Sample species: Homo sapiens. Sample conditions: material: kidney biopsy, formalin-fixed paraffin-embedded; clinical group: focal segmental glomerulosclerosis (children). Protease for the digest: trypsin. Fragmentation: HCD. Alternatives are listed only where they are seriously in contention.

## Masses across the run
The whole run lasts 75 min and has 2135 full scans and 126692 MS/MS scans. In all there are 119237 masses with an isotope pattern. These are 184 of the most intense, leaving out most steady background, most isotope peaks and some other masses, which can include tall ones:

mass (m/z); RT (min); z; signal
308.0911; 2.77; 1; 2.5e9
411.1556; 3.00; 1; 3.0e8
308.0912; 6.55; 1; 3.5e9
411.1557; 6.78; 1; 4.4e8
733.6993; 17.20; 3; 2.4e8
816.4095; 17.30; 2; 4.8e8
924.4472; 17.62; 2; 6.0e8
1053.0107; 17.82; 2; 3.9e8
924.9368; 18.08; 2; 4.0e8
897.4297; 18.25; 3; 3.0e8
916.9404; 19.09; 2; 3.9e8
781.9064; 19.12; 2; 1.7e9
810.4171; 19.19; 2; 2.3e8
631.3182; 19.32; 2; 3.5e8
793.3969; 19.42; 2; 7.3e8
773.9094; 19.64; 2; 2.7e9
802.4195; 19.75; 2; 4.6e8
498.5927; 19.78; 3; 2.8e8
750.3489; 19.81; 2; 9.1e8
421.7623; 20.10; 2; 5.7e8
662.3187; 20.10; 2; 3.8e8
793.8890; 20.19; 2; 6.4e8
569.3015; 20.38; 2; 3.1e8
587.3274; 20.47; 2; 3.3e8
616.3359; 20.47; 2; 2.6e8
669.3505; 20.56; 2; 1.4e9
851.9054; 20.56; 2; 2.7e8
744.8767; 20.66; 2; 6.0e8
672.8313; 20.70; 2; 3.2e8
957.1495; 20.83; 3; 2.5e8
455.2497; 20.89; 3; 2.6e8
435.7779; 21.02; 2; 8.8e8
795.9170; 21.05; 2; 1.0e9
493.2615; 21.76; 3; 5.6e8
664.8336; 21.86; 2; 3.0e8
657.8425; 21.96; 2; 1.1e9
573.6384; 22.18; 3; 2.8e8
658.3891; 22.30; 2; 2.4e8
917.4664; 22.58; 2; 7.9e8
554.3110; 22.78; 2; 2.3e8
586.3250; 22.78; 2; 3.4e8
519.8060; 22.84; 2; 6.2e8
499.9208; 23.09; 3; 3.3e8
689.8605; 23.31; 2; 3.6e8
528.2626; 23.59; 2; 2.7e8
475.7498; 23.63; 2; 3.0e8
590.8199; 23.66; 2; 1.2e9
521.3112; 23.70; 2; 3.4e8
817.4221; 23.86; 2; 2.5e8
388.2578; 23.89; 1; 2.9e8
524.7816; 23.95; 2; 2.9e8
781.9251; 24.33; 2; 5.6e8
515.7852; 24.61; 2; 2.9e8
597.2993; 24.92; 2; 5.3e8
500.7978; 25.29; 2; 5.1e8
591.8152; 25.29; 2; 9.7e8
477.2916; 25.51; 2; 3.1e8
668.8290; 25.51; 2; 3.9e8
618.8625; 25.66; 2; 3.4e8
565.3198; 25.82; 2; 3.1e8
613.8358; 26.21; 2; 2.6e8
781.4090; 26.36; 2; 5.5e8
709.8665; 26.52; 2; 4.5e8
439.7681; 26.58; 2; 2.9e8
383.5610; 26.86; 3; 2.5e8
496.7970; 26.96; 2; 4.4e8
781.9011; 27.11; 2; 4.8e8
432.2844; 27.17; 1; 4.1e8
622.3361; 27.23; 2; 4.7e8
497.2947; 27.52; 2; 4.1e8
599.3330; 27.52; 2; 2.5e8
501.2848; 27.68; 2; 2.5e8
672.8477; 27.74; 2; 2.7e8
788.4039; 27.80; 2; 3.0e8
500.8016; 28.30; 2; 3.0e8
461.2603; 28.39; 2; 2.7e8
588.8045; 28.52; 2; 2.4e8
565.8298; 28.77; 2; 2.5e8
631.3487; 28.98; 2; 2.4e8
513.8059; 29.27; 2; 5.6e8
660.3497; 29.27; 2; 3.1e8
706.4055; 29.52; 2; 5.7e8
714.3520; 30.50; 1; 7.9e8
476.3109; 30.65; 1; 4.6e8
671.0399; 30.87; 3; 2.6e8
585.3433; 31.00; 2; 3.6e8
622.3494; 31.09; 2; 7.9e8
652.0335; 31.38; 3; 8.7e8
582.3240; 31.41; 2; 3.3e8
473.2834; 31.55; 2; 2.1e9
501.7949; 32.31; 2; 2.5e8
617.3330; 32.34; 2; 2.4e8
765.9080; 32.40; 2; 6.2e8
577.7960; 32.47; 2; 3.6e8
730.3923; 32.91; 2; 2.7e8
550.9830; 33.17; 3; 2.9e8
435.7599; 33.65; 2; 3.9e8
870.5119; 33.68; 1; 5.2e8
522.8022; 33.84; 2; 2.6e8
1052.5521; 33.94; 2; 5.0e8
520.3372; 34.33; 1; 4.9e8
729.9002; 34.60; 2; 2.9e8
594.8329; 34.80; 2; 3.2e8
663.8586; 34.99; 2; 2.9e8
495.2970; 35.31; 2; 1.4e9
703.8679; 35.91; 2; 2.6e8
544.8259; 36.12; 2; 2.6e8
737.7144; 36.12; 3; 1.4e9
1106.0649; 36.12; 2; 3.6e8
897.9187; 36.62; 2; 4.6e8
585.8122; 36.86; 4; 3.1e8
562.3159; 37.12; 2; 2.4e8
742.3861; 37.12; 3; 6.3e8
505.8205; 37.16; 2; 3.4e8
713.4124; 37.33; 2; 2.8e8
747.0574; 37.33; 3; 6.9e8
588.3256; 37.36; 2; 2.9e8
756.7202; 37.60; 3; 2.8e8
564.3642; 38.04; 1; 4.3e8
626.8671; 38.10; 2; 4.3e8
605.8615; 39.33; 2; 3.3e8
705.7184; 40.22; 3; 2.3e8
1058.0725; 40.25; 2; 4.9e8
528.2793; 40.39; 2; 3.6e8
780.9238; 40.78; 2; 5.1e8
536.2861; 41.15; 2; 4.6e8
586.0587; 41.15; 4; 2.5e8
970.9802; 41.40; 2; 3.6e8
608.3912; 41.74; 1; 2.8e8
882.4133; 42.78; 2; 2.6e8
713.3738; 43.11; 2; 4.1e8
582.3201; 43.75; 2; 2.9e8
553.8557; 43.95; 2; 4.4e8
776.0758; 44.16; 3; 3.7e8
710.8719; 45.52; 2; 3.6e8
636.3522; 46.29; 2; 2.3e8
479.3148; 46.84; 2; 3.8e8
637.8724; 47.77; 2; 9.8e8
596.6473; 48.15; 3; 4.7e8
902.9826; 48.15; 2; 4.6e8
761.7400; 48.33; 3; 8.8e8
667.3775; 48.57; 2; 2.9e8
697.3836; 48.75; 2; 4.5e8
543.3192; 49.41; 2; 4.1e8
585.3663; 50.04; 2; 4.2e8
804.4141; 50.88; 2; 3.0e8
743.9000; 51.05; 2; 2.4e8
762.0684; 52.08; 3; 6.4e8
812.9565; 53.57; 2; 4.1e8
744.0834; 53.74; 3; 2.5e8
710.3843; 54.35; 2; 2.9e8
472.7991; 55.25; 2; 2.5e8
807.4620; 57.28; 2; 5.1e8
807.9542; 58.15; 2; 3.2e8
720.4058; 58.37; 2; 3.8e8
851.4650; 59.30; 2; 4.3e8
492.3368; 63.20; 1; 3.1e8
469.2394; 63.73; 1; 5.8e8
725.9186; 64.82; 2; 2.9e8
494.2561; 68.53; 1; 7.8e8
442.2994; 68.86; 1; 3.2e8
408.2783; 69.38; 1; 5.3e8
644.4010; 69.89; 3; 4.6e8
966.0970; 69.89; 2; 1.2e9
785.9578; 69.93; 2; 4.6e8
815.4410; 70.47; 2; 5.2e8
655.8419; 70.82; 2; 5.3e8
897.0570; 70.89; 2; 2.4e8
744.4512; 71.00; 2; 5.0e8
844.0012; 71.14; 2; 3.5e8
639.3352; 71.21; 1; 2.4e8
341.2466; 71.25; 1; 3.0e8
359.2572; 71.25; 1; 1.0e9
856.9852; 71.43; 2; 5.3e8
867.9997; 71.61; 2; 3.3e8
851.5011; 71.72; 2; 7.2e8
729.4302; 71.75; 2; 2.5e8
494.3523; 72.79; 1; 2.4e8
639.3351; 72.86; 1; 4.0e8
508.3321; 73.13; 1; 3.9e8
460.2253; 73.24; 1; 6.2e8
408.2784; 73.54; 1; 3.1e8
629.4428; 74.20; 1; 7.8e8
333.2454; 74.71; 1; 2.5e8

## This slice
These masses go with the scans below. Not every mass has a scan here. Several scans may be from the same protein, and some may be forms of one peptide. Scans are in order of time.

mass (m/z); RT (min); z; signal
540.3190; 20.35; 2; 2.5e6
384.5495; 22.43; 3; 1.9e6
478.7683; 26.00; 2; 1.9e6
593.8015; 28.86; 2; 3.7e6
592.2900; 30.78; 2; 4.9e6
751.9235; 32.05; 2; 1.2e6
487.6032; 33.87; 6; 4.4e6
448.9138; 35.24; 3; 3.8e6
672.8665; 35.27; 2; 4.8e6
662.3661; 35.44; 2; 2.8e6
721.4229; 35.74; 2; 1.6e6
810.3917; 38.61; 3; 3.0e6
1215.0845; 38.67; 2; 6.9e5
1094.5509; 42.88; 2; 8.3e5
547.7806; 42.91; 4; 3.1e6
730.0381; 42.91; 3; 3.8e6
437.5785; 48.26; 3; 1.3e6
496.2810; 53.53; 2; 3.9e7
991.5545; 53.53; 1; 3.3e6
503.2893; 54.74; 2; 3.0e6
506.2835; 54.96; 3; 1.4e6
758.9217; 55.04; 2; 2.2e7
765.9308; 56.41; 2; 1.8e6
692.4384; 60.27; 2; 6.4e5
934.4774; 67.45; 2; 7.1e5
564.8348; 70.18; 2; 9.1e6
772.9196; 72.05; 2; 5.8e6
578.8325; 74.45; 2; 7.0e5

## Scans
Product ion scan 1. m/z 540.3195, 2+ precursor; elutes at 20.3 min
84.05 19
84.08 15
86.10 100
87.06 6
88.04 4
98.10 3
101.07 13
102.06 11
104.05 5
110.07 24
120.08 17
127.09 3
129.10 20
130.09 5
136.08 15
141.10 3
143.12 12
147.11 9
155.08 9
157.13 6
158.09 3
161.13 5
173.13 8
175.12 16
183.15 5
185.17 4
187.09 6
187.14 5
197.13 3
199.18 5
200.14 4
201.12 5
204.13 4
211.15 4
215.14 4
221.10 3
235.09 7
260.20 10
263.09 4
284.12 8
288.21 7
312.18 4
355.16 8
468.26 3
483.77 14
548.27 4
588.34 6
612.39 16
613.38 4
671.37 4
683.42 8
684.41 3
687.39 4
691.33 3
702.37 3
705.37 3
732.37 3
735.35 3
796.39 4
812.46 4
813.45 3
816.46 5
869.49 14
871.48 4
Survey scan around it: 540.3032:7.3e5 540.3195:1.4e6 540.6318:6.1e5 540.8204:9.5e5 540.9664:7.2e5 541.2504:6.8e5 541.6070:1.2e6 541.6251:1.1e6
Hits:
1) LPGEAPVIQR (secure)
Protein: Golgi-specific brefeldin A-resistance guanine nucleotide exchange factor 1 (GBF1, Q92538)
Assignments: Imm-E-H2O = 84.05, Imm-L/I = 86.10, Imm-Q = 101.07, Imm-E = 102.06, y1-NH3 = 158.09, y1 = 175.12, a2 = 183.15, b2 = 211.15, int PGE = 284.12, int PGEA = 355.16, y9++ = 483.77, y5 = 612.39, y6 = 683.42, y7 = 812.46, y8 = 869.49

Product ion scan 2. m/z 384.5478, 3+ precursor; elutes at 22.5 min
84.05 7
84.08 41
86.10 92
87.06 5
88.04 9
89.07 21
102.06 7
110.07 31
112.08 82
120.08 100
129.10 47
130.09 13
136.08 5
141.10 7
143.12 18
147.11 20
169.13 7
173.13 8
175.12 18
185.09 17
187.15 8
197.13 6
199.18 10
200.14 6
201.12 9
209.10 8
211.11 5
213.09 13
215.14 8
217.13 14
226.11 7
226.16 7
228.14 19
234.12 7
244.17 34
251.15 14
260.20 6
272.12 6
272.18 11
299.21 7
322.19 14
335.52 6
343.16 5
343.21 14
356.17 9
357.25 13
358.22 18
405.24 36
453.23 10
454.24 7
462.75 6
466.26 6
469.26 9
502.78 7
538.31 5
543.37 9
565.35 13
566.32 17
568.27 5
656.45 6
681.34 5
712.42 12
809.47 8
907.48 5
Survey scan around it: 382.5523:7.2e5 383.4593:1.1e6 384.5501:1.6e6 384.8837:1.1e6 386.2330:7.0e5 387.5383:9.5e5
Hits:
1) SPGTPRPPGASK (probable)
Protein: Coiled-coil domain-containing protein 9 (CCDC9, Q9Y3X0)
Assignments: Imm-K-NH3 = 84.08, y1-H2O = 129.10, y1-NH3 = 130.09, y1 = 147.11, b2 = 185.09, b4 = 343.16, y8++ = 405.24, y7 = 712.42, y8 = 809.47

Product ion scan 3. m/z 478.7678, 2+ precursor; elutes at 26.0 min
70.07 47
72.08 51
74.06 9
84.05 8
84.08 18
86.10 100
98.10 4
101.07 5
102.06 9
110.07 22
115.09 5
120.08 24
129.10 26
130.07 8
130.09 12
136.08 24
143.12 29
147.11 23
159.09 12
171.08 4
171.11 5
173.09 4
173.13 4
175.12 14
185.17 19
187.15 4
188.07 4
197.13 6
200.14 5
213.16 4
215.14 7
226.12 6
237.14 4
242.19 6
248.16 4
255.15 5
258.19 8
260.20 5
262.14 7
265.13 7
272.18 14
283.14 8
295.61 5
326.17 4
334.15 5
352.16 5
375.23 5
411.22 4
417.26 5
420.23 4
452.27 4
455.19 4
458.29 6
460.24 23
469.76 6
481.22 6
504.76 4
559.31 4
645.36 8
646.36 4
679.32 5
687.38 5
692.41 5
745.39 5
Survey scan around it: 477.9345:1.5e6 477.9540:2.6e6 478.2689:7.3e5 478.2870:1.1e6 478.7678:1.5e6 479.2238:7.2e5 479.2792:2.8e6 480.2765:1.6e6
Hits:
1) (+27.99)-VHSFPTLK (uncertain)
Protein: Protein disulfide-isomerase (P4HB, P07237), if the peptide is right
Assignments: Imm-P = 70.07, Imm-V = 72.08, Imm-T = 74.06, Imm-K-NH3 = 84.08, Imm-L/I = 86.10, Imm-H = 110.07, Imm-F = 120.08, y1-H2O = 129.10, y1-NH3 = 130.09, y1 = 147.11, a2 = 237.14, y2 = 260.20, b2 = 265.13, b3-H2O = 334.15, b3 = 352.16, y4 = 458.29, p-H2O++ = 469.76, b4-H2O = 481.22, b6-H2O = 679.32, y6 = 692.41

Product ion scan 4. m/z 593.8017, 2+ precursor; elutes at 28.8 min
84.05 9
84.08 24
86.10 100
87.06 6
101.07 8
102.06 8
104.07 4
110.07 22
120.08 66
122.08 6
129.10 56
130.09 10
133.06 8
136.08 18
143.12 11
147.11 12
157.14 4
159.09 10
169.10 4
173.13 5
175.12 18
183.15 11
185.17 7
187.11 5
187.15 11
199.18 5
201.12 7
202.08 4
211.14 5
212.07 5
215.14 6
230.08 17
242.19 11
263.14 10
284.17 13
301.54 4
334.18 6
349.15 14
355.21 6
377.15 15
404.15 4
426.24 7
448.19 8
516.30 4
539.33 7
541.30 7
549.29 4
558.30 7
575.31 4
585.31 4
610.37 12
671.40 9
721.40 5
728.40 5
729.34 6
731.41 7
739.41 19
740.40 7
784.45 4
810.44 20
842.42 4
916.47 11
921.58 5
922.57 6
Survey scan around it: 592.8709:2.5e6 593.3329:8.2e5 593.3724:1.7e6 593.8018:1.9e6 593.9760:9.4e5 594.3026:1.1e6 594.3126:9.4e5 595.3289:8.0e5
Hits:
1) (+27.99)-SNFAEALAAHK (probable)
Protein: Protein disulfide-isomerase (P4HB, P07237)
Assignments: Imm-E-H2O = 84.05, Imm-K-NH3 = 84.08, Imm-L/I = 86.10, Imm-N = 87.06, Imm-E = 102.06, Imm-H = 110.07, Imm-F = 120.08, y1-H2O = 129.10, y1-NH3 = 130.09, y1 = 147.11, a2 = 202.08, b2-H2O = 212.07, b2 = 230.08, y2 = 284.17, a3 = 349.15, y3 = 355.21, b3 = 377.15, y4 = 426.24, b4 = 448.19, y5 = 539.33, y6 = 610.37, y7-H2O = 721.40, y7 = 739.41, y8 = 810.44

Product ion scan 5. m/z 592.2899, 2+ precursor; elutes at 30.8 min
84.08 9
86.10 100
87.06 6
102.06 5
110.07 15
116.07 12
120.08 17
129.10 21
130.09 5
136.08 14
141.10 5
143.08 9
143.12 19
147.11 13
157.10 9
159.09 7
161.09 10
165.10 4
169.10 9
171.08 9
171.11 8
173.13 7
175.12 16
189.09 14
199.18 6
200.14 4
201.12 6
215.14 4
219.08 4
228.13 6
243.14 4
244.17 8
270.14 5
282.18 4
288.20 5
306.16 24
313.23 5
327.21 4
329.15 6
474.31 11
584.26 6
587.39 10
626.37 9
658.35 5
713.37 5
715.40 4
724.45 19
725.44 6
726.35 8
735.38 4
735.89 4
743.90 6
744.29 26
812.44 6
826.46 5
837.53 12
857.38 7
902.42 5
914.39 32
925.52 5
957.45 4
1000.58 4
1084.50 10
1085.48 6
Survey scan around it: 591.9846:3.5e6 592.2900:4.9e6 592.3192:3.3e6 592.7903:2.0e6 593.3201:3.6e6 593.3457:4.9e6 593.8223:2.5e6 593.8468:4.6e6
Hits:
1) VGLGIC(+57.02)YDMR (secure)
Protein: Omega-amidase NIT2 (NIT2, Q9NQR4)
Assignments: Imm-L/I = 86.10, a2 = 129.10, Imm-Y = 136.08, b2 = 157.10, y1 = 175.12, int GLG = 228.13, y2 = 306.16, b4 = 327.21, y4 = 584.26, y5 = 744.29, y6 = 857.38, y7 = 914.39, y9 = 1084.50

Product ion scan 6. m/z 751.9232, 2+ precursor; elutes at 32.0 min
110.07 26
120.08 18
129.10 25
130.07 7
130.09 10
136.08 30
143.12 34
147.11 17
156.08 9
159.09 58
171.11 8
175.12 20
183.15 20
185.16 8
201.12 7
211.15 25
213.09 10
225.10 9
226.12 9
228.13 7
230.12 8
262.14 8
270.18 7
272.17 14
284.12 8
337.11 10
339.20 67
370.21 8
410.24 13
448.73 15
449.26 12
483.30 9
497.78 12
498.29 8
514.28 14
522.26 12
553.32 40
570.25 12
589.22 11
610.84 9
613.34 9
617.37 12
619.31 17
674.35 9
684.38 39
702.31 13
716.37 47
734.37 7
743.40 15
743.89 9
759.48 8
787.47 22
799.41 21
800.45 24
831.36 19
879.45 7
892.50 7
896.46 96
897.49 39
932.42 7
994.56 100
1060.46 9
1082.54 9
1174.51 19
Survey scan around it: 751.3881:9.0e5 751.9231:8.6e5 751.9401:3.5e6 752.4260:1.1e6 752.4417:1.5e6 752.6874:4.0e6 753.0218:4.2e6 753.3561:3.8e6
Hits:
1) LK(+14.02)VFDGIPPPYDK (uncertain)
2) LKVFD(+14.02)GIPPPYDK (outside chance)
Too few site-determining ions to place the modification firmly.
Protein: Large ribosomal subunit protein uL13 (RPL13A, P40429) (or a close relative), if the peptide is right
Assignments (top candidate): Imm-F = 120.08, y1-H2O = 129.10, y1-NH3 = 130.09, Imm-Y = 136.08, y1 = 147.11, y2 = 262.14, y4 = 522.26, b5 = 617.37, y5 = 619.31, y6 = 716.37, p-NH3++ = 743.40, a7 = 759.48, b7 = 787.47

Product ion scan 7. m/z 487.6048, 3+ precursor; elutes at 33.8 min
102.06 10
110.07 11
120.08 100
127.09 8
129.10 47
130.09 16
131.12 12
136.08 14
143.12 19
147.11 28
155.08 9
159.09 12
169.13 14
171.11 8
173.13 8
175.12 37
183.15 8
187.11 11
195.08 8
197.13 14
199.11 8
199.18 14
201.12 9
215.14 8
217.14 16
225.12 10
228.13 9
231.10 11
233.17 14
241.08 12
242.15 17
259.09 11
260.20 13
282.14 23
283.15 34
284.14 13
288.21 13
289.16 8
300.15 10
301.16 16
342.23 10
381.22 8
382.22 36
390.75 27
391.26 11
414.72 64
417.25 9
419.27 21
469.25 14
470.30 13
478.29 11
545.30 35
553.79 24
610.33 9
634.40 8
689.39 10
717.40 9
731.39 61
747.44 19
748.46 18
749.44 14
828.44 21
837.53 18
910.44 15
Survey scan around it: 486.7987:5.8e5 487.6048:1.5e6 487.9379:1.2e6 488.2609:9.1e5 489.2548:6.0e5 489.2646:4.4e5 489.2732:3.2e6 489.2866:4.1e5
Hits: no peptide assigned

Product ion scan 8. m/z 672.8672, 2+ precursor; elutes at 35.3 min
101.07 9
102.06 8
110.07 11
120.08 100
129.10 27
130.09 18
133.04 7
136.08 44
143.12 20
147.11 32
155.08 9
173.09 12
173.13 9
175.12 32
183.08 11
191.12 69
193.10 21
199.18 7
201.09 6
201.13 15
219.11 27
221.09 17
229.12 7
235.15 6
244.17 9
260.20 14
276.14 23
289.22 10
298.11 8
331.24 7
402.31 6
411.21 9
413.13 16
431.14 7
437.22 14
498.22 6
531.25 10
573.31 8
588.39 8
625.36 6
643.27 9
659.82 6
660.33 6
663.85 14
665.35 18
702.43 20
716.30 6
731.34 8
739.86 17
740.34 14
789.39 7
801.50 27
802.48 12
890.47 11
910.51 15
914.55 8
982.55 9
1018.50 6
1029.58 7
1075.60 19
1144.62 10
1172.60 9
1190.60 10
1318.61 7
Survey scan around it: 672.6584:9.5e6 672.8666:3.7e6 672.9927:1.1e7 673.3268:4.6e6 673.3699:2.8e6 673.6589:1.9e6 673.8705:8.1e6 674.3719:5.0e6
Hits:
1) EADDIVNWLK(+14.02)K (probable)
Protein: Protein disulfide-isomerase (P4HB, P07237)
Assignments: a1 = 102.06, y1-H2O = 129.10, y1-NH3 = 130.09, y1 = 147.11, a2 = 173.09, b2-H2O = 183.08, b2 = 201.09, y2 = 289.22, b3-H2O = 298.11, y3 = 402.31, b4-H2O = 413.13, b4 = 431.14, y4 = 588.39, p-H2O++ = 663.85, y5 = 702.43, y6 = 801.50, y9 = 1144.62

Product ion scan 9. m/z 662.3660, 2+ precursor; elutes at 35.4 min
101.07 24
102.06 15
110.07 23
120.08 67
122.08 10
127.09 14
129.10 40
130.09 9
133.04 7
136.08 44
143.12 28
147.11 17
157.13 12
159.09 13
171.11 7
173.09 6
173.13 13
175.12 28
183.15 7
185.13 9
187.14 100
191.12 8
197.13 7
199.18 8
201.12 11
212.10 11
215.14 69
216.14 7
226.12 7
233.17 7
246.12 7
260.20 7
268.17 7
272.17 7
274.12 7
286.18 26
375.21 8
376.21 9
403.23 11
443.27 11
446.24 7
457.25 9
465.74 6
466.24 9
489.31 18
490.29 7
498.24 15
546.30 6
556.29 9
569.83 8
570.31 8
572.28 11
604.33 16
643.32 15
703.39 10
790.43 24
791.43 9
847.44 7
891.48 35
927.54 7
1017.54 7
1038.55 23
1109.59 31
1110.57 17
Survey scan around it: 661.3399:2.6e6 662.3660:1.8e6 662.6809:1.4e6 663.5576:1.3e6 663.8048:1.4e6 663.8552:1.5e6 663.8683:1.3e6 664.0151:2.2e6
Hits: not identified

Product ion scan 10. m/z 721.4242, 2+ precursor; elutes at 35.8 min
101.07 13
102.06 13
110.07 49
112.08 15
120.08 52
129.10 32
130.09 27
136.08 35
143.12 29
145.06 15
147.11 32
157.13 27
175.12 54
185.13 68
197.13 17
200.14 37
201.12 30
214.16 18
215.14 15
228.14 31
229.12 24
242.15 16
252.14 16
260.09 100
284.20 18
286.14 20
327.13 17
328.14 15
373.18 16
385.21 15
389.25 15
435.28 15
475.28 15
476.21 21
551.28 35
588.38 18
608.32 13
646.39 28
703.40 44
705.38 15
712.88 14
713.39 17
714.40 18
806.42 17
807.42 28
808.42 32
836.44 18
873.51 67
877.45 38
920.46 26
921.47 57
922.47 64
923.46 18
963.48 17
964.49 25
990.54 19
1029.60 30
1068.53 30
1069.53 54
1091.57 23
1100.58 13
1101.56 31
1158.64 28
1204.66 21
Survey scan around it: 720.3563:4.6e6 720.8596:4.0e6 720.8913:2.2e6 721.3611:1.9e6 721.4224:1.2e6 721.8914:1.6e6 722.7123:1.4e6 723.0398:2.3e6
Hits:
1) LAVEK(+27.99)GIDLTQVK (probable)
Protein: Dihydrolipoyllysine-residue acetyltransferase component of pyruvate dehydrogenase complex, mitochondrial (DLAT, P10515)
Assignments: Imm-Q = 101.07, Imm-E = 102.06, y1-H2O = 129.10, y1-NH3 = 130.09, y1 = 147.11, a2 = 157.13, b2 = 185.13, b3 = 284.20, y6 = 703.40, y8 = 873.51, y9 = 1029.60, y10 = 1158.64

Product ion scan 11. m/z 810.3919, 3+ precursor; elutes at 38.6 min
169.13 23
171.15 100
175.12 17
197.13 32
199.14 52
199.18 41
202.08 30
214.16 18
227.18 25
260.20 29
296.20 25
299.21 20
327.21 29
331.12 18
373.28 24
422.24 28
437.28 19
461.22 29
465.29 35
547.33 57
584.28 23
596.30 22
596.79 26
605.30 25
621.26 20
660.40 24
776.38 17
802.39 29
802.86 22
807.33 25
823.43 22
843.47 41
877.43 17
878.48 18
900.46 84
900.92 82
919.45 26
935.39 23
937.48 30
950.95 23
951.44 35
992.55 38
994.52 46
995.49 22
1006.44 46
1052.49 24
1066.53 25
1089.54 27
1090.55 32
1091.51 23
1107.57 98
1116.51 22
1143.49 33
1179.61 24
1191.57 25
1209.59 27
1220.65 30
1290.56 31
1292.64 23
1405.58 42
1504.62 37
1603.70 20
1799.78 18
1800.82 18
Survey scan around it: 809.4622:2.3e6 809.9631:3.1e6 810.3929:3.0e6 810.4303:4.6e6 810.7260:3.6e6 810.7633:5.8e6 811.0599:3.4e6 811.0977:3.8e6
Hits:
1) VVNSETPVVVDFHAQWC(+57.02)GPC(+57.02)K (secure)
Protein: Thioredoxin, mitochondrial (TXN2, Q99757)
Assignments: a2 = 171.15, b2 = 199.14, int PVV = 296.20, int NSE = 331.12, y4 = 461.22, y5 = 621.26, y6 = 807.33, y7 = 935.39, y16++ = 950.95, y16++ isotope = 951.44, y8 = 1006.44, y9 = 1143.49, y10 = 1290.56, y11 = 1405.58, y12 = 1504.62, y13 = 1603.70

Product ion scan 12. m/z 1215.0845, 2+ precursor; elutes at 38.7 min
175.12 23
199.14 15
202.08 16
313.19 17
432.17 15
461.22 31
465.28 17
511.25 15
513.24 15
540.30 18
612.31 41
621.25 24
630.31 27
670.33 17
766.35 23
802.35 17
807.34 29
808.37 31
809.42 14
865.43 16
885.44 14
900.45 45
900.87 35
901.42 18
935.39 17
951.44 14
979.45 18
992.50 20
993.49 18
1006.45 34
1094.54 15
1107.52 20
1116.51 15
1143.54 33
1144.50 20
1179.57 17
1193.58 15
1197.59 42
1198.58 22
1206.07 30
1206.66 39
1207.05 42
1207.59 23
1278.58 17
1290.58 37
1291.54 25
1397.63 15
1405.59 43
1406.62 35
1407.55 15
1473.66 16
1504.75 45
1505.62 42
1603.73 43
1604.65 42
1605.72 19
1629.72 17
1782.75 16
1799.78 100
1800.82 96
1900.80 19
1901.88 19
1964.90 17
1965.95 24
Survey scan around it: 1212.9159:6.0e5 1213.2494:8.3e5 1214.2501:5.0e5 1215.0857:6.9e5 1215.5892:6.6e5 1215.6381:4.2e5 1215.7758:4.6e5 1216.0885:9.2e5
The same neutral mass as scan 11, in a different charge state and at about the same time. Shared peaks include that scan's b2, y4, y5, y6, y7, y10, y11 and y13.
Hits:
1) VVNSETPVVVDFHAQWC(+57.02)GPC(+57.02)K (secure)
Protein: Thioredoxin, mitochondrial (TXN2, Q99757)
Assignments: b2 = 199.14, b3 = 313.19, int NSET = 432.17, y4 = 461.22, b5-H2O = 511.25, b6-H2O = 612.31, y5 = 621.25, b6 = 630.31, y13++ = 802.35, y6 = 807.34, b8-NH3 = 809.42, y7 = 935.39, y17-H2O++ = 1006.45, p-H2O++ = 1206.07, y10 = 1290.58, y11 = 1405.59, y13 = 1603.73

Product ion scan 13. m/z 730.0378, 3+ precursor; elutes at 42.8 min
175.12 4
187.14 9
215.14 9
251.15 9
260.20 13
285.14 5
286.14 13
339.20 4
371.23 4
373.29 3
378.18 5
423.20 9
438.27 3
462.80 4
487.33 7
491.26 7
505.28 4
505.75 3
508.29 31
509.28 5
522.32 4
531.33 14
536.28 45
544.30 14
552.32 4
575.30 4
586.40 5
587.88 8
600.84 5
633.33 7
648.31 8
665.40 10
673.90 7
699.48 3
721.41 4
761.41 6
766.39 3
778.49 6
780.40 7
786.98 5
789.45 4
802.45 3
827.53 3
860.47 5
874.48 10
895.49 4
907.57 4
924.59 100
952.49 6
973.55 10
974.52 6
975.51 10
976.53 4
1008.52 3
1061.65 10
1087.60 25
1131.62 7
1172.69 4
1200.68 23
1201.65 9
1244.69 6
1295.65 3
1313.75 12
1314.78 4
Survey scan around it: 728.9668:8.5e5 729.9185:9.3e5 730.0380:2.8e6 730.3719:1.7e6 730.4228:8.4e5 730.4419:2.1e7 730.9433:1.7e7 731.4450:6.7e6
Hits:
1) FHDLRPDEVADLFQTTQR (probable)
Protein: Bis(5'-adenosyl)-triphosphatase (FHIT, P49789)
Assignments: y1 = 175.12, b2 = 285.14, y4 = 505.28, b8++ = 505.75, y5 = 633.33, b11++ = 648.31, b6 = 766.39, y6 = 780.40, y16++ = 952.49, y8 = 1008.52
Probable second peptide in the scan: IGDLHPQIVNLLK, charge 2, m/z 730.44; its peaks: y2 = 260.20, b3 = 286.14, y4 = 487.33, b5 = 536.28, y5 = 586.40, y6 = 699.48, b8 = 874.48, y8 = 924.59, y9 = 1061.65, b10 = 1087.60, b11 = 1200.68

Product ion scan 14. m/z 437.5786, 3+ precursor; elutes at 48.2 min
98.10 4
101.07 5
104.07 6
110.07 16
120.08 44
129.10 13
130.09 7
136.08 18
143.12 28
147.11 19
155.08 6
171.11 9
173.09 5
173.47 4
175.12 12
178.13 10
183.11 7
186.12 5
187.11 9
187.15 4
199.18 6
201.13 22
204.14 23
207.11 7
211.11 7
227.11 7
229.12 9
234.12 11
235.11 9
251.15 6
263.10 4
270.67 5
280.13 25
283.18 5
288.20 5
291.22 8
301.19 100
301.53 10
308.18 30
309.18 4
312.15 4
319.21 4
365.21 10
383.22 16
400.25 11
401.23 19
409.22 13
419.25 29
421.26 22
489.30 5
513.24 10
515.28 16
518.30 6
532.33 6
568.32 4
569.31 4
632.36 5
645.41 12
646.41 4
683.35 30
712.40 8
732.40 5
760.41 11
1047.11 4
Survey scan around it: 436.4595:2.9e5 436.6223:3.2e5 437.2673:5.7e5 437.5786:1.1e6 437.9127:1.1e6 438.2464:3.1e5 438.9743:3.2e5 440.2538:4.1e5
Hits:
1) (+57.02)-IHLFDIDVPGK (uncertain)
Protein: Omega-amidase NIT2 (NIT2, Q9NQR4), if the peptide is right
Assignments: Imm-H = 110.07, Imm-F = 120.08, y1-H2O = 129.10, y1-NH3 = 130.09, a1 = 143.12, y1 = 147.11, int PG = 155.08, b1 = 171.11, y2-H2O = 186.12, y2-NH3 = 187.11, int DI-CO = 201.13, y2 = 204.14, int DI = 229.12, y3 = 301.19, y4-NH3 = 383.22, y4 = 400.25, b3 = 421.26, int HLFD = 513.24, y5 = 515.28, b4 = 568.32, b5 = 683.35

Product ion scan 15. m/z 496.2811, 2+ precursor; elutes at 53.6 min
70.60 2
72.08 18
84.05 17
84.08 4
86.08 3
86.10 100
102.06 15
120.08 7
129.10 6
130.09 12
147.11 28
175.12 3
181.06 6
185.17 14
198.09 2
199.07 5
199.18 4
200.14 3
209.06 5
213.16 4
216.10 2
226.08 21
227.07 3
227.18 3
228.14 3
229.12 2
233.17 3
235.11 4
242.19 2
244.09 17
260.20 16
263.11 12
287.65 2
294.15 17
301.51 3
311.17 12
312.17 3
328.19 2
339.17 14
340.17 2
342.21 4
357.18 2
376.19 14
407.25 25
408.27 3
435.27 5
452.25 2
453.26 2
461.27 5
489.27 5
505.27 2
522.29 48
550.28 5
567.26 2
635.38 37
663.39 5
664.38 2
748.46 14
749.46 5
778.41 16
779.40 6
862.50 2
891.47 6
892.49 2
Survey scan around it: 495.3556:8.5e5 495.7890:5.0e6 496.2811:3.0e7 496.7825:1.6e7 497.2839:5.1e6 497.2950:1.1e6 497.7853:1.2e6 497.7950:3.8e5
Hits:
1) ENLLDFIK (secure)
Protein: Protein disulfide-isomerase (P4HB, P07237)
Assignments: Imm-E-H2O = 84.05, Imm-K-NH3 = 84.08, Imm-L/I = 86.10, a1 = 102.06, Imm-F = 120.08, y1-H2O = 129.10, y1-NH3 = 130.09, y1 = 147.11, int LL-CO = 199.18, int NL-CO = 200.14, a2 = 216.10, b2-H2O = 226.08, b2-NH3 = 227.07, int LL = 227.18, int NL = 228.14, int LD = 229.12, y2-H2O = 242.19, b2 = 244.09, y2 = 260.20, int DF = 263.11, b3-H2O = 339.17, b3 = 357.18, int LDF = 376.19, b4-H2O = 452.25, int LLDF = 489.27, y4-NH3 = 505.27, y4 = 522.29, y5 = 635.38, y6 = 748.46, y7 = 862.50

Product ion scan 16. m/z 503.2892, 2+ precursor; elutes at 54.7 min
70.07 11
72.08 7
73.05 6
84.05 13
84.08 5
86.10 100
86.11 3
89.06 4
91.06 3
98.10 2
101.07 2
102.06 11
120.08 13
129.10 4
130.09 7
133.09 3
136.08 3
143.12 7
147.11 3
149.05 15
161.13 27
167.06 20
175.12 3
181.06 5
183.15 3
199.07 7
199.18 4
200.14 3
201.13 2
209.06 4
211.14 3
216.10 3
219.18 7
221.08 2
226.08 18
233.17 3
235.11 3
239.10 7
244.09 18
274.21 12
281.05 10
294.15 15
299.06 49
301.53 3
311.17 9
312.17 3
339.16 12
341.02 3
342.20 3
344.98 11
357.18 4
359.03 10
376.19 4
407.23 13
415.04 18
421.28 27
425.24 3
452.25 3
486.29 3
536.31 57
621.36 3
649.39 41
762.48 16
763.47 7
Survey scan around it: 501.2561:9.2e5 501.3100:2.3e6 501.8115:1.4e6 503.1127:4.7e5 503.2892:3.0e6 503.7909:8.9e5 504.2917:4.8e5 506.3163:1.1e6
Hits: not identified

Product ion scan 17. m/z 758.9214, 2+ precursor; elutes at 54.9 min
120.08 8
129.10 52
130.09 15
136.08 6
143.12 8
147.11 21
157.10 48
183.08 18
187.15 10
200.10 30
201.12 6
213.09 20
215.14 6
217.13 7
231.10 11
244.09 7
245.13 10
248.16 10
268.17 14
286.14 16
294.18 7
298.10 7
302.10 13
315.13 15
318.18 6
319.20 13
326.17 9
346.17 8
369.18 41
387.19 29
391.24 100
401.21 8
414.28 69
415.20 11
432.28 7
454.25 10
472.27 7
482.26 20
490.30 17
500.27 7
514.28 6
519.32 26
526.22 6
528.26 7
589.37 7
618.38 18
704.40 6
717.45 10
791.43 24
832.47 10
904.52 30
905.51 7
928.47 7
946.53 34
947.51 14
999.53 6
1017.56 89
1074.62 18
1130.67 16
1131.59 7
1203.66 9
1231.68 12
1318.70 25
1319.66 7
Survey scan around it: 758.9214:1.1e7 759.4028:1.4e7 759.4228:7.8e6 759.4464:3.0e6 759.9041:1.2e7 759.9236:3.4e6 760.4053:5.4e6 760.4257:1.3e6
Hits:
1) GVETIANDVVSLATK (secure)
Protein: Dihydrolipoyllysine-residue acetyltransferase component of pyruvate dehydrogenase complex, mitochondrial (DLAT, P10515)
Assignments: a2 = 129.10, y1-NH3 = 130.09, y1 = 147.11, b2 = 157.10, int TI-CO = 187.15, int SL = 201.12, int ET-H2O = 213.09, int TI = 215.14, int ET = 231.10, y2 = 248.16, b3 = 286.14, y3 = 319.20, b4-H2O = 369.18, b4 = 387.19, y4-H2O = 414.28, y4 = 432.28, b5-H2O = 482.26, b5 = 500.27, y5 = 519.32, y6 = 618.38, y7 = 717.45, y8 = 832.47, y9 = 946.53, y10 = 1017.56, y12 = 1231.68
Probable second peptide in the scan: AQDEGLLSDVVPFK, charge 2, m/z 759.40; its peaks: b2 = 200.10, b3 = 315.13, y3 = 391.24, y4 = 490.30, y5 = 589.37, y6 = 704.40, y7 = 791.43, y11 = 1203.66

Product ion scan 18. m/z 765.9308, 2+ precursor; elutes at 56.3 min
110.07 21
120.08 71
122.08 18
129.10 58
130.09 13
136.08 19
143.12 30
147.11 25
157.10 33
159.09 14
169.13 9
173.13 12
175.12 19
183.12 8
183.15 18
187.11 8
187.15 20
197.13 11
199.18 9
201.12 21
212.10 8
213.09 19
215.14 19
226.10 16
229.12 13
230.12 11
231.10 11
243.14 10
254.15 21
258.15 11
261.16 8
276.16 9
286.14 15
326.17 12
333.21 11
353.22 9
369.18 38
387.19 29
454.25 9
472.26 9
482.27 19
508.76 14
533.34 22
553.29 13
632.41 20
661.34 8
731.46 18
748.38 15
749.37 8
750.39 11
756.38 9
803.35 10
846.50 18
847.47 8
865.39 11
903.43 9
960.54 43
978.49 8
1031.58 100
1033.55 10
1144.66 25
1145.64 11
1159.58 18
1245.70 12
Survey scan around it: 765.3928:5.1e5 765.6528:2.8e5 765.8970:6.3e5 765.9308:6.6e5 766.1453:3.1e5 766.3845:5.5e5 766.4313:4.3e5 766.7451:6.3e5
Hits: unassigned

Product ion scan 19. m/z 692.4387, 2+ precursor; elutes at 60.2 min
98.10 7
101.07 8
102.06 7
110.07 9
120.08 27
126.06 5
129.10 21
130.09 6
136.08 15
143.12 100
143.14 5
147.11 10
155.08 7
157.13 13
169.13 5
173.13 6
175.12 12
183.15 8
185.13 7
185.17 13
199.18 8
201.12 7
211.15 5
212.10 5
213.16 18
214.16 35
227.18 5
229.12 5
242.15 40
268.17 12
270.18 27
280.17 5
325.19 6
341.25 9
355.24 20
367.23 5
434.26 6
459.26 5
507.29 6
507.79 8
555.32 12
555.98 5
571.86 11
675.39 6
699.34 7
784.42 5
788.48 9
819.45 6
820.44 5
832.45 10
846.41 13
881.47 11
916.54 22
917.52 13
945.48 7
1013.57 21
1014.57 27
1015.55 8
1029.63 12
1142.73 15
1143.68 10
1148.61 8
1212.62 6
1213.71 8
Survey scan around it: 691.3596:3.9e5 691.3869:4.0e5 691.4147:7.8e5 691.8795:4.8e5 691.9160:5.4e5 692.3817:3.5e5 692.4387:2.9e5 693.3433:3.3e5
Hits:
1) (+57.02)-LALIQLQISSIK (uncertain)
Protein: Omega-amidase NIT2 (NIT2, Q9NQR4), if the peptide is right
Assignments: Imm-Q = 101.07, y1-H2O = 129.10, y1-NH3 = 130.09, a1 = 143.12, y1 = 147.11, a2 = 214.16, b2 = 242.15, b3 = 355.24, y4 = 434.26, y10++ = 571.86, y7 = 788.48, y8 = 916.54, y9 = 1029.63, y10 = 1142.73

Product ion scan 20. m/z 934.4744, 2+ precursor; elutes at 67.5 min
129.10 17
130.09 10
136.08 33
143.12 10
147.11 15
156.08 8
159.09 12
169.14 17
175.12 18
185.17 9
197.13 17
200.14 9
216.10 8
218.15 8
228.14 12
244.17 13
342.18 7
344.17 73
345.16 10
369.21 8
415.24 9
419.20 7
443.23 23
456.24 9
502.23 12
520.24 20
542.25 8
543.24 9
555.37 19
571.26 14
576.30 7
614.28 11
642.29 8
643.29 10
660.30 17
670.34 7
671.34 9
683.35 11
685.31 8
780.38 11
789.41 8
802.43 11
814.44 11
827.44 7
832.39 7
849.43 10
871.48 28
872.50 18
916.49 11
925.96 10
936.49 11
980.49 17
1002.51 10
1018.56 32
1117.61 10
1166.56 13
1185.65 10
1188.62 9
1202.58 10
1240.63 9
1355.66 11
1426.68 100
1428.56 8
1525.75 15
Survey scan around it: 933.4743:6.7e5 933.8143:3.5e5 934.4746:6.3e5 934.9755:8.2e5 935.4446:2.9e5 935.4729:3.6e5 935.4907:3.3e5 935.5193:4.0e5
Hits:
1) (+27.99)-LYNTC(+57.02)AVFGPDGTLLAK (uncertain)
Protein: Omega-amidase NIT2 (NIT2, Q9NQR4), if the peptide is right
Assignments: y1-H2O = 129.10, y1-NH3 = 130.09, Imm-Y = 136.08, y1 = 147.11, y2-H2O = 200.14, y2 = 218.15, b3 = 419.20, b4-H2O = 502.23, b4 = 520.24, y9 = 871.48, p-NH3++ = 925.96, y10 = 1018.56, y11 = 1117.61

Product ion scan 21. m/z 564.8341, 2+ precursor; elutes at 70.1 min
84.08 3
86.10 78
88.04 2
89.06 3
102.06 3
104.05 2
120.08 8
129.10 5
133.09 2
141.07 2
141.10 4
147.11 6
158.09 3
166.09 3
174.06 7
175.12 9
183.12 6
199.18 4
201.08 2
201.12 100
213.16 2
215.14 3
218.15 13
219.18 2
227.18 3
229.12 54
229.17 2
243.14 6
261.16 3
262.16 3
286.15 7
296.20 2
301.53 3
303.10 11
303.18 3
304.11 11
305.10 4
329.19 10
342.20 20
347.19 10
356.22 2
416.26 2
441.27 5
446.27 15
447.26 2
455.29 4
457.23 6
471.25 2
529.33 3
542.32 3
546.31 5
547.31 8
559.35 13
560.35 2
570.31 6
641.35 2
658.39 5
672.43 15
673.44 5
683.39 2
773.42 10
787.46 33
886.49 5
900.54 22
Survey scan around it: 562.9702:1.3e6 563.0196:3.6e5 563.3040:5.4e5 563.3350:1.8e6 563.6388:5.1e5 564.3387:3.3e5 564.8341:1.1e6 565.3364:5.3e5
Hits:
1) DLLDLLVEAK (secure)
Protein: ATP-dependent RNA helicase DDX3X (DDX3X, O00571) (or a close relative)
Assignments: Imm-K-NH3 = 84.08, Imm-L/I = 86.10, a1 = 88.04, Imm-E = 102.06, y1-H2O = 129.10, y1 = 147.11, int LL-CO = 199.18, a2 = 201.12, int LV = 213.16, y2 = 218.15, int LL = 227.18, b2 = 229.12, y3-H2O = 329.19, b3 = 342.20, y3 = 347.19, y4 = 446.27, int LLDL = 455.29, b4 = 457.23, y5-NH3 = 542.32, y5 = 559.35, b5 = 570.31, y6 = 672.43, b6 = 683.39, y7 = 787.46, y8 = 900.54

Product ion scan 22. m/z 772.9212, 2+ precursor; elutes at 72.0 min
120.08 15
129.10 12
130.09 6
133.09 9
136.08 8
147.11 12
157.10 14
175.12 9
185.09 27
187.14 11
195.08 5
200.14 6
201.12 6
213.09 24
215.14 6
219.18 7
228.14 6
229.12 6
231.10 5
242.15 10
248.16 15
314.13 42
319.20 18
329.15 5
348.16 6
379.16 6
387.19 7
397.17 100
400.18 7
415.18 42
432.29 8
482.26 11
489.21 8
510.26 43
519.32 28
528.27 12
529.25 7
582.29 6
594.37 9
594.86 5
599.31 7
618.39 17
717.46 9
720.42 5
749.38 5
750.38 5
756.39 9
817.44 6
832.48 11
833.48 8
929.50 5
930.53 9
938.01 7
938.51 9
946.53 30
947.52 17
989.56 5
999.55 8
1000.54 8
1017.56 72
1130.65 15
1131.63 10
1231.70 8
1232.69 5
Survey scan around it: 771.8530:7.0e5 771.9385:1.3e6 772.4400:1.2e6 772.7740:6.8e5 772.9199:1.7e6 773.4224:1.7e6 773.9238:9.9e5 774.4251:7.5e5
Against scan 17, the neutral mass is about 28.00 Da heavier. The peaks in common include that scan's y3, y4, y5, y6, y7, y8, y9 and y10. Moved by the same mass: that scan's b2 to 185.09, b3 to 314.13, b4 to 415.18, b5 to 528.27.
Hits:
1) (+27.99)-GVETIANDVVSLATK (probable)
Protein: Dihydrolipoyllysine-residue acetyltransferase component of pyruvate dehydrogenase complex, mitochondrial (DLAT, P10515)
Assignments: y1-H2O = 129.10, y1-NH3 = 130.09, y1 = 147.11, a2 = 157.10, b2 = 185.09, int TI-CO = 187.14, int SL = 201.12, int ET-H2O = 213.09, int TI = 215.14, int VE = 229.12, int ET = 231.10, y2 = 248.16, b3 = 314.13, y3 = 319.20, int NDV = 329.15, a4 = 387.19, b4-H2O = 397.17, b4 = 415.18, y4 = 432.29, b5-H2O = 510.26, y5 = 519.32, b5 = 528.27, b6 = 599.31, y6 = 618.39, y7 = 717.46, y8 = 832.48, y9-NH3 = 929.50, y9 = 946.53, y10-H2O = 999.55, y10-NH3 = 1000.54, y10 = 1017.56, y11 = 1130.65, y12 = 1231.70

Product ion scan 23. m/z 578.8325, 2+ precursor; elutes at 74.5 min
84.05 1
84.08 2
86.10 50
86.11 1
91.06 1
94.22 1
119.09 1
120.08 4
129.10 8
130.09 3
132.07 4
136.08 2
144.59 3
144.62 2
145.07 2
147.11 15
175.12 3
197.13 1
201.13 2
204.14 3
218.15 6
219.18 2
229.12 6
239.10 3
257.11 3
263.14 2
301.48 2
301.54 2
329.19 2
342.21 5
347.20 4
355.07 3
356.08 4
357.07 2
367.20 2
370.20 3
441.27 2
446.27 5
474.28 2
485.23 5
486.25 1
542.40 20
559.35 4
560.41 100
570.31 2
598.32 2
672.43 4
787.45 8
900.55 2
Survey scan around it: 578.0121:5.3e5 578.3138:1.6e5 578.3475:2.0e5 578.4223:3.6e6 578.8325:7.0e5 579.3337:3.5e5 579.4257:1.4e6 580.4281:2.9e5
Against scan 21, this peptide measures about 28.00 Da heavier. Recurring here: that scan's y1, y2, y3, y4, y5, y6, y7 and y8. Moved by the same mass: scan 21's b2 to 257.11, b3 to 370.20, b4 to 485.23, b5 to 598.32.
Hits:
1) (+27.99)-DLLDLLVEAK (probable)
Protein: ATP-dependent RNA helicase DDX3X (DDX3X, O00571) (or a close relative)
Assignments: Imm-K-NH3 = 84.08, Imm-L/I = 86.10, y1-H2O = 129.10, y1-NH3 = 130.09, y1 = 147.11, y2-NH3 = 201.13, y2 = 218.15, a2 = 229.12, b2-H2O = 239.10, b2 = 257.11, y3-H2O = 329.19, a3 = 342.21, y3 = 347.20, b3 = 370.20, y4 = 446.27, b4 = 485.23, y5 = 559.35, p-NH3++ = 570.31, b5 = 598.32, y6 = 672.43, y7 = 787.45, y8 = 900.55

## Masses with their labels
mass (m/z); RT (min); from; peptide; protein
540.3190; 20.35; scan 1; LPGEAPVIQR; GBF1
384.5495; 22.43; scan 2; SPGTPRPPGASK; CCDC9
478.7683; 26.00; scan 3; (+27.99)-VHSFPTLK (uncertain); P4HB, if the peptide is right
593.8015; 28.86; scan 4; (+27.99)-SNFAEALAAHK; P4HB
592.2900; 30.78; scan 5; VGLGIC(+57.02)YDMR; NIT2
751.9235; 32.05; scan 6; LK(+14.02)VFDGIPPPYDK (uncertain); RPL13A (or a close relative), if the peptide is right
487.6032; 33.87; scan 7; unknown; -
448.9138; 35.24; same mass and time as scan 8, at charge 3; EADDIVNWLK(+14.02)K; P4HB
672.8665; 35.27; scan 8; EADDIVNWLK(+14.02)K; P4HB
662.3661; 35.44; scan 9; unknown; -
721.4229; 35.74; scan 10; LAVEK(+27.99)GIDLTQVK; DLAT
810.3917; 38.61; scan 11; VVNSETPVVVDFHAQWC(+57.02)GPC(+57.02)K; TXN2
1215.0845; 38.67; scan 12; VVNSETPVVVDFHAQWC(+57.02)GPC(+57.02)K; TXN2
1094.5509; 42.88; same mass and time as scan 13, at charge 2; FHDLRPDEVADLFQTTQR; FHIT
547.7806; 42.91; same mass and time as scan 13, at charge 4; FHDLRPDEVADLFQTTQR; FHIT
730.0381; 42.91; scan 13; FHDLRPDEVADLFQTTQR; FHIT
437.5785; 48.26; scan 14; (+57.02)-IHLFDIDVPGK (uncertain); NIT2, if the peptide is right
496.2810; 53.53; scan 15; ENLLDFIK; P4HB
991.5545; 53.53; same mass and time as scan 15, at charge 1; ENLLDFIK; P4HB
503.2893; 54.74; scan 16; unknown; -
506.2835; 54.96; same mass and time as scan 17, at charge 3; GVETIANDVVSLATK; DLAT
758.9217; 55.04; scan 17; GVETIANDVVSLATK; DLAT
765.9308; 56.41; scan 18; unknown; -
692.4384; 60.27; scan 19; (+57.02)-LALIQLQISSIK (uncertain); NIT2, if the peptide is right
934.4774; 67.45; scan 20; (+27.99)-LYNTC(+57.02)AVFGPDGTLLAK (only a guess); NIT2, if the peptide is right
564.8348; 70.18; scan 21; DLLDLLVEAK; DDX3X (or a close relative)
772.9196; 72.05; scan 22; (+27.99)-GVETIANDVVSLATK; DLAT
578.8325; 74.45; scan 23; (+27.99)-DLLDLLVEAK; DDX3X (or a close relative)

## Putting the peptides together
- Scans 4, 8 and 15: 3 peptides of Protein disulfide-isomerase (P4HB, P07237). These scans cover residues 32-42, 121-131 and 223-230 of its 508 residues. Scan 3 may belong here too.
- Scans 10, 17 and 22: 2 peptides of Dihydrolipoyllysine-residue acetyltransferase component of pyruvate dehydrogenase complex, mitochondrial (DLAT, P10515). These scans cover residues 364-376 and 533-547 of its 647 residues.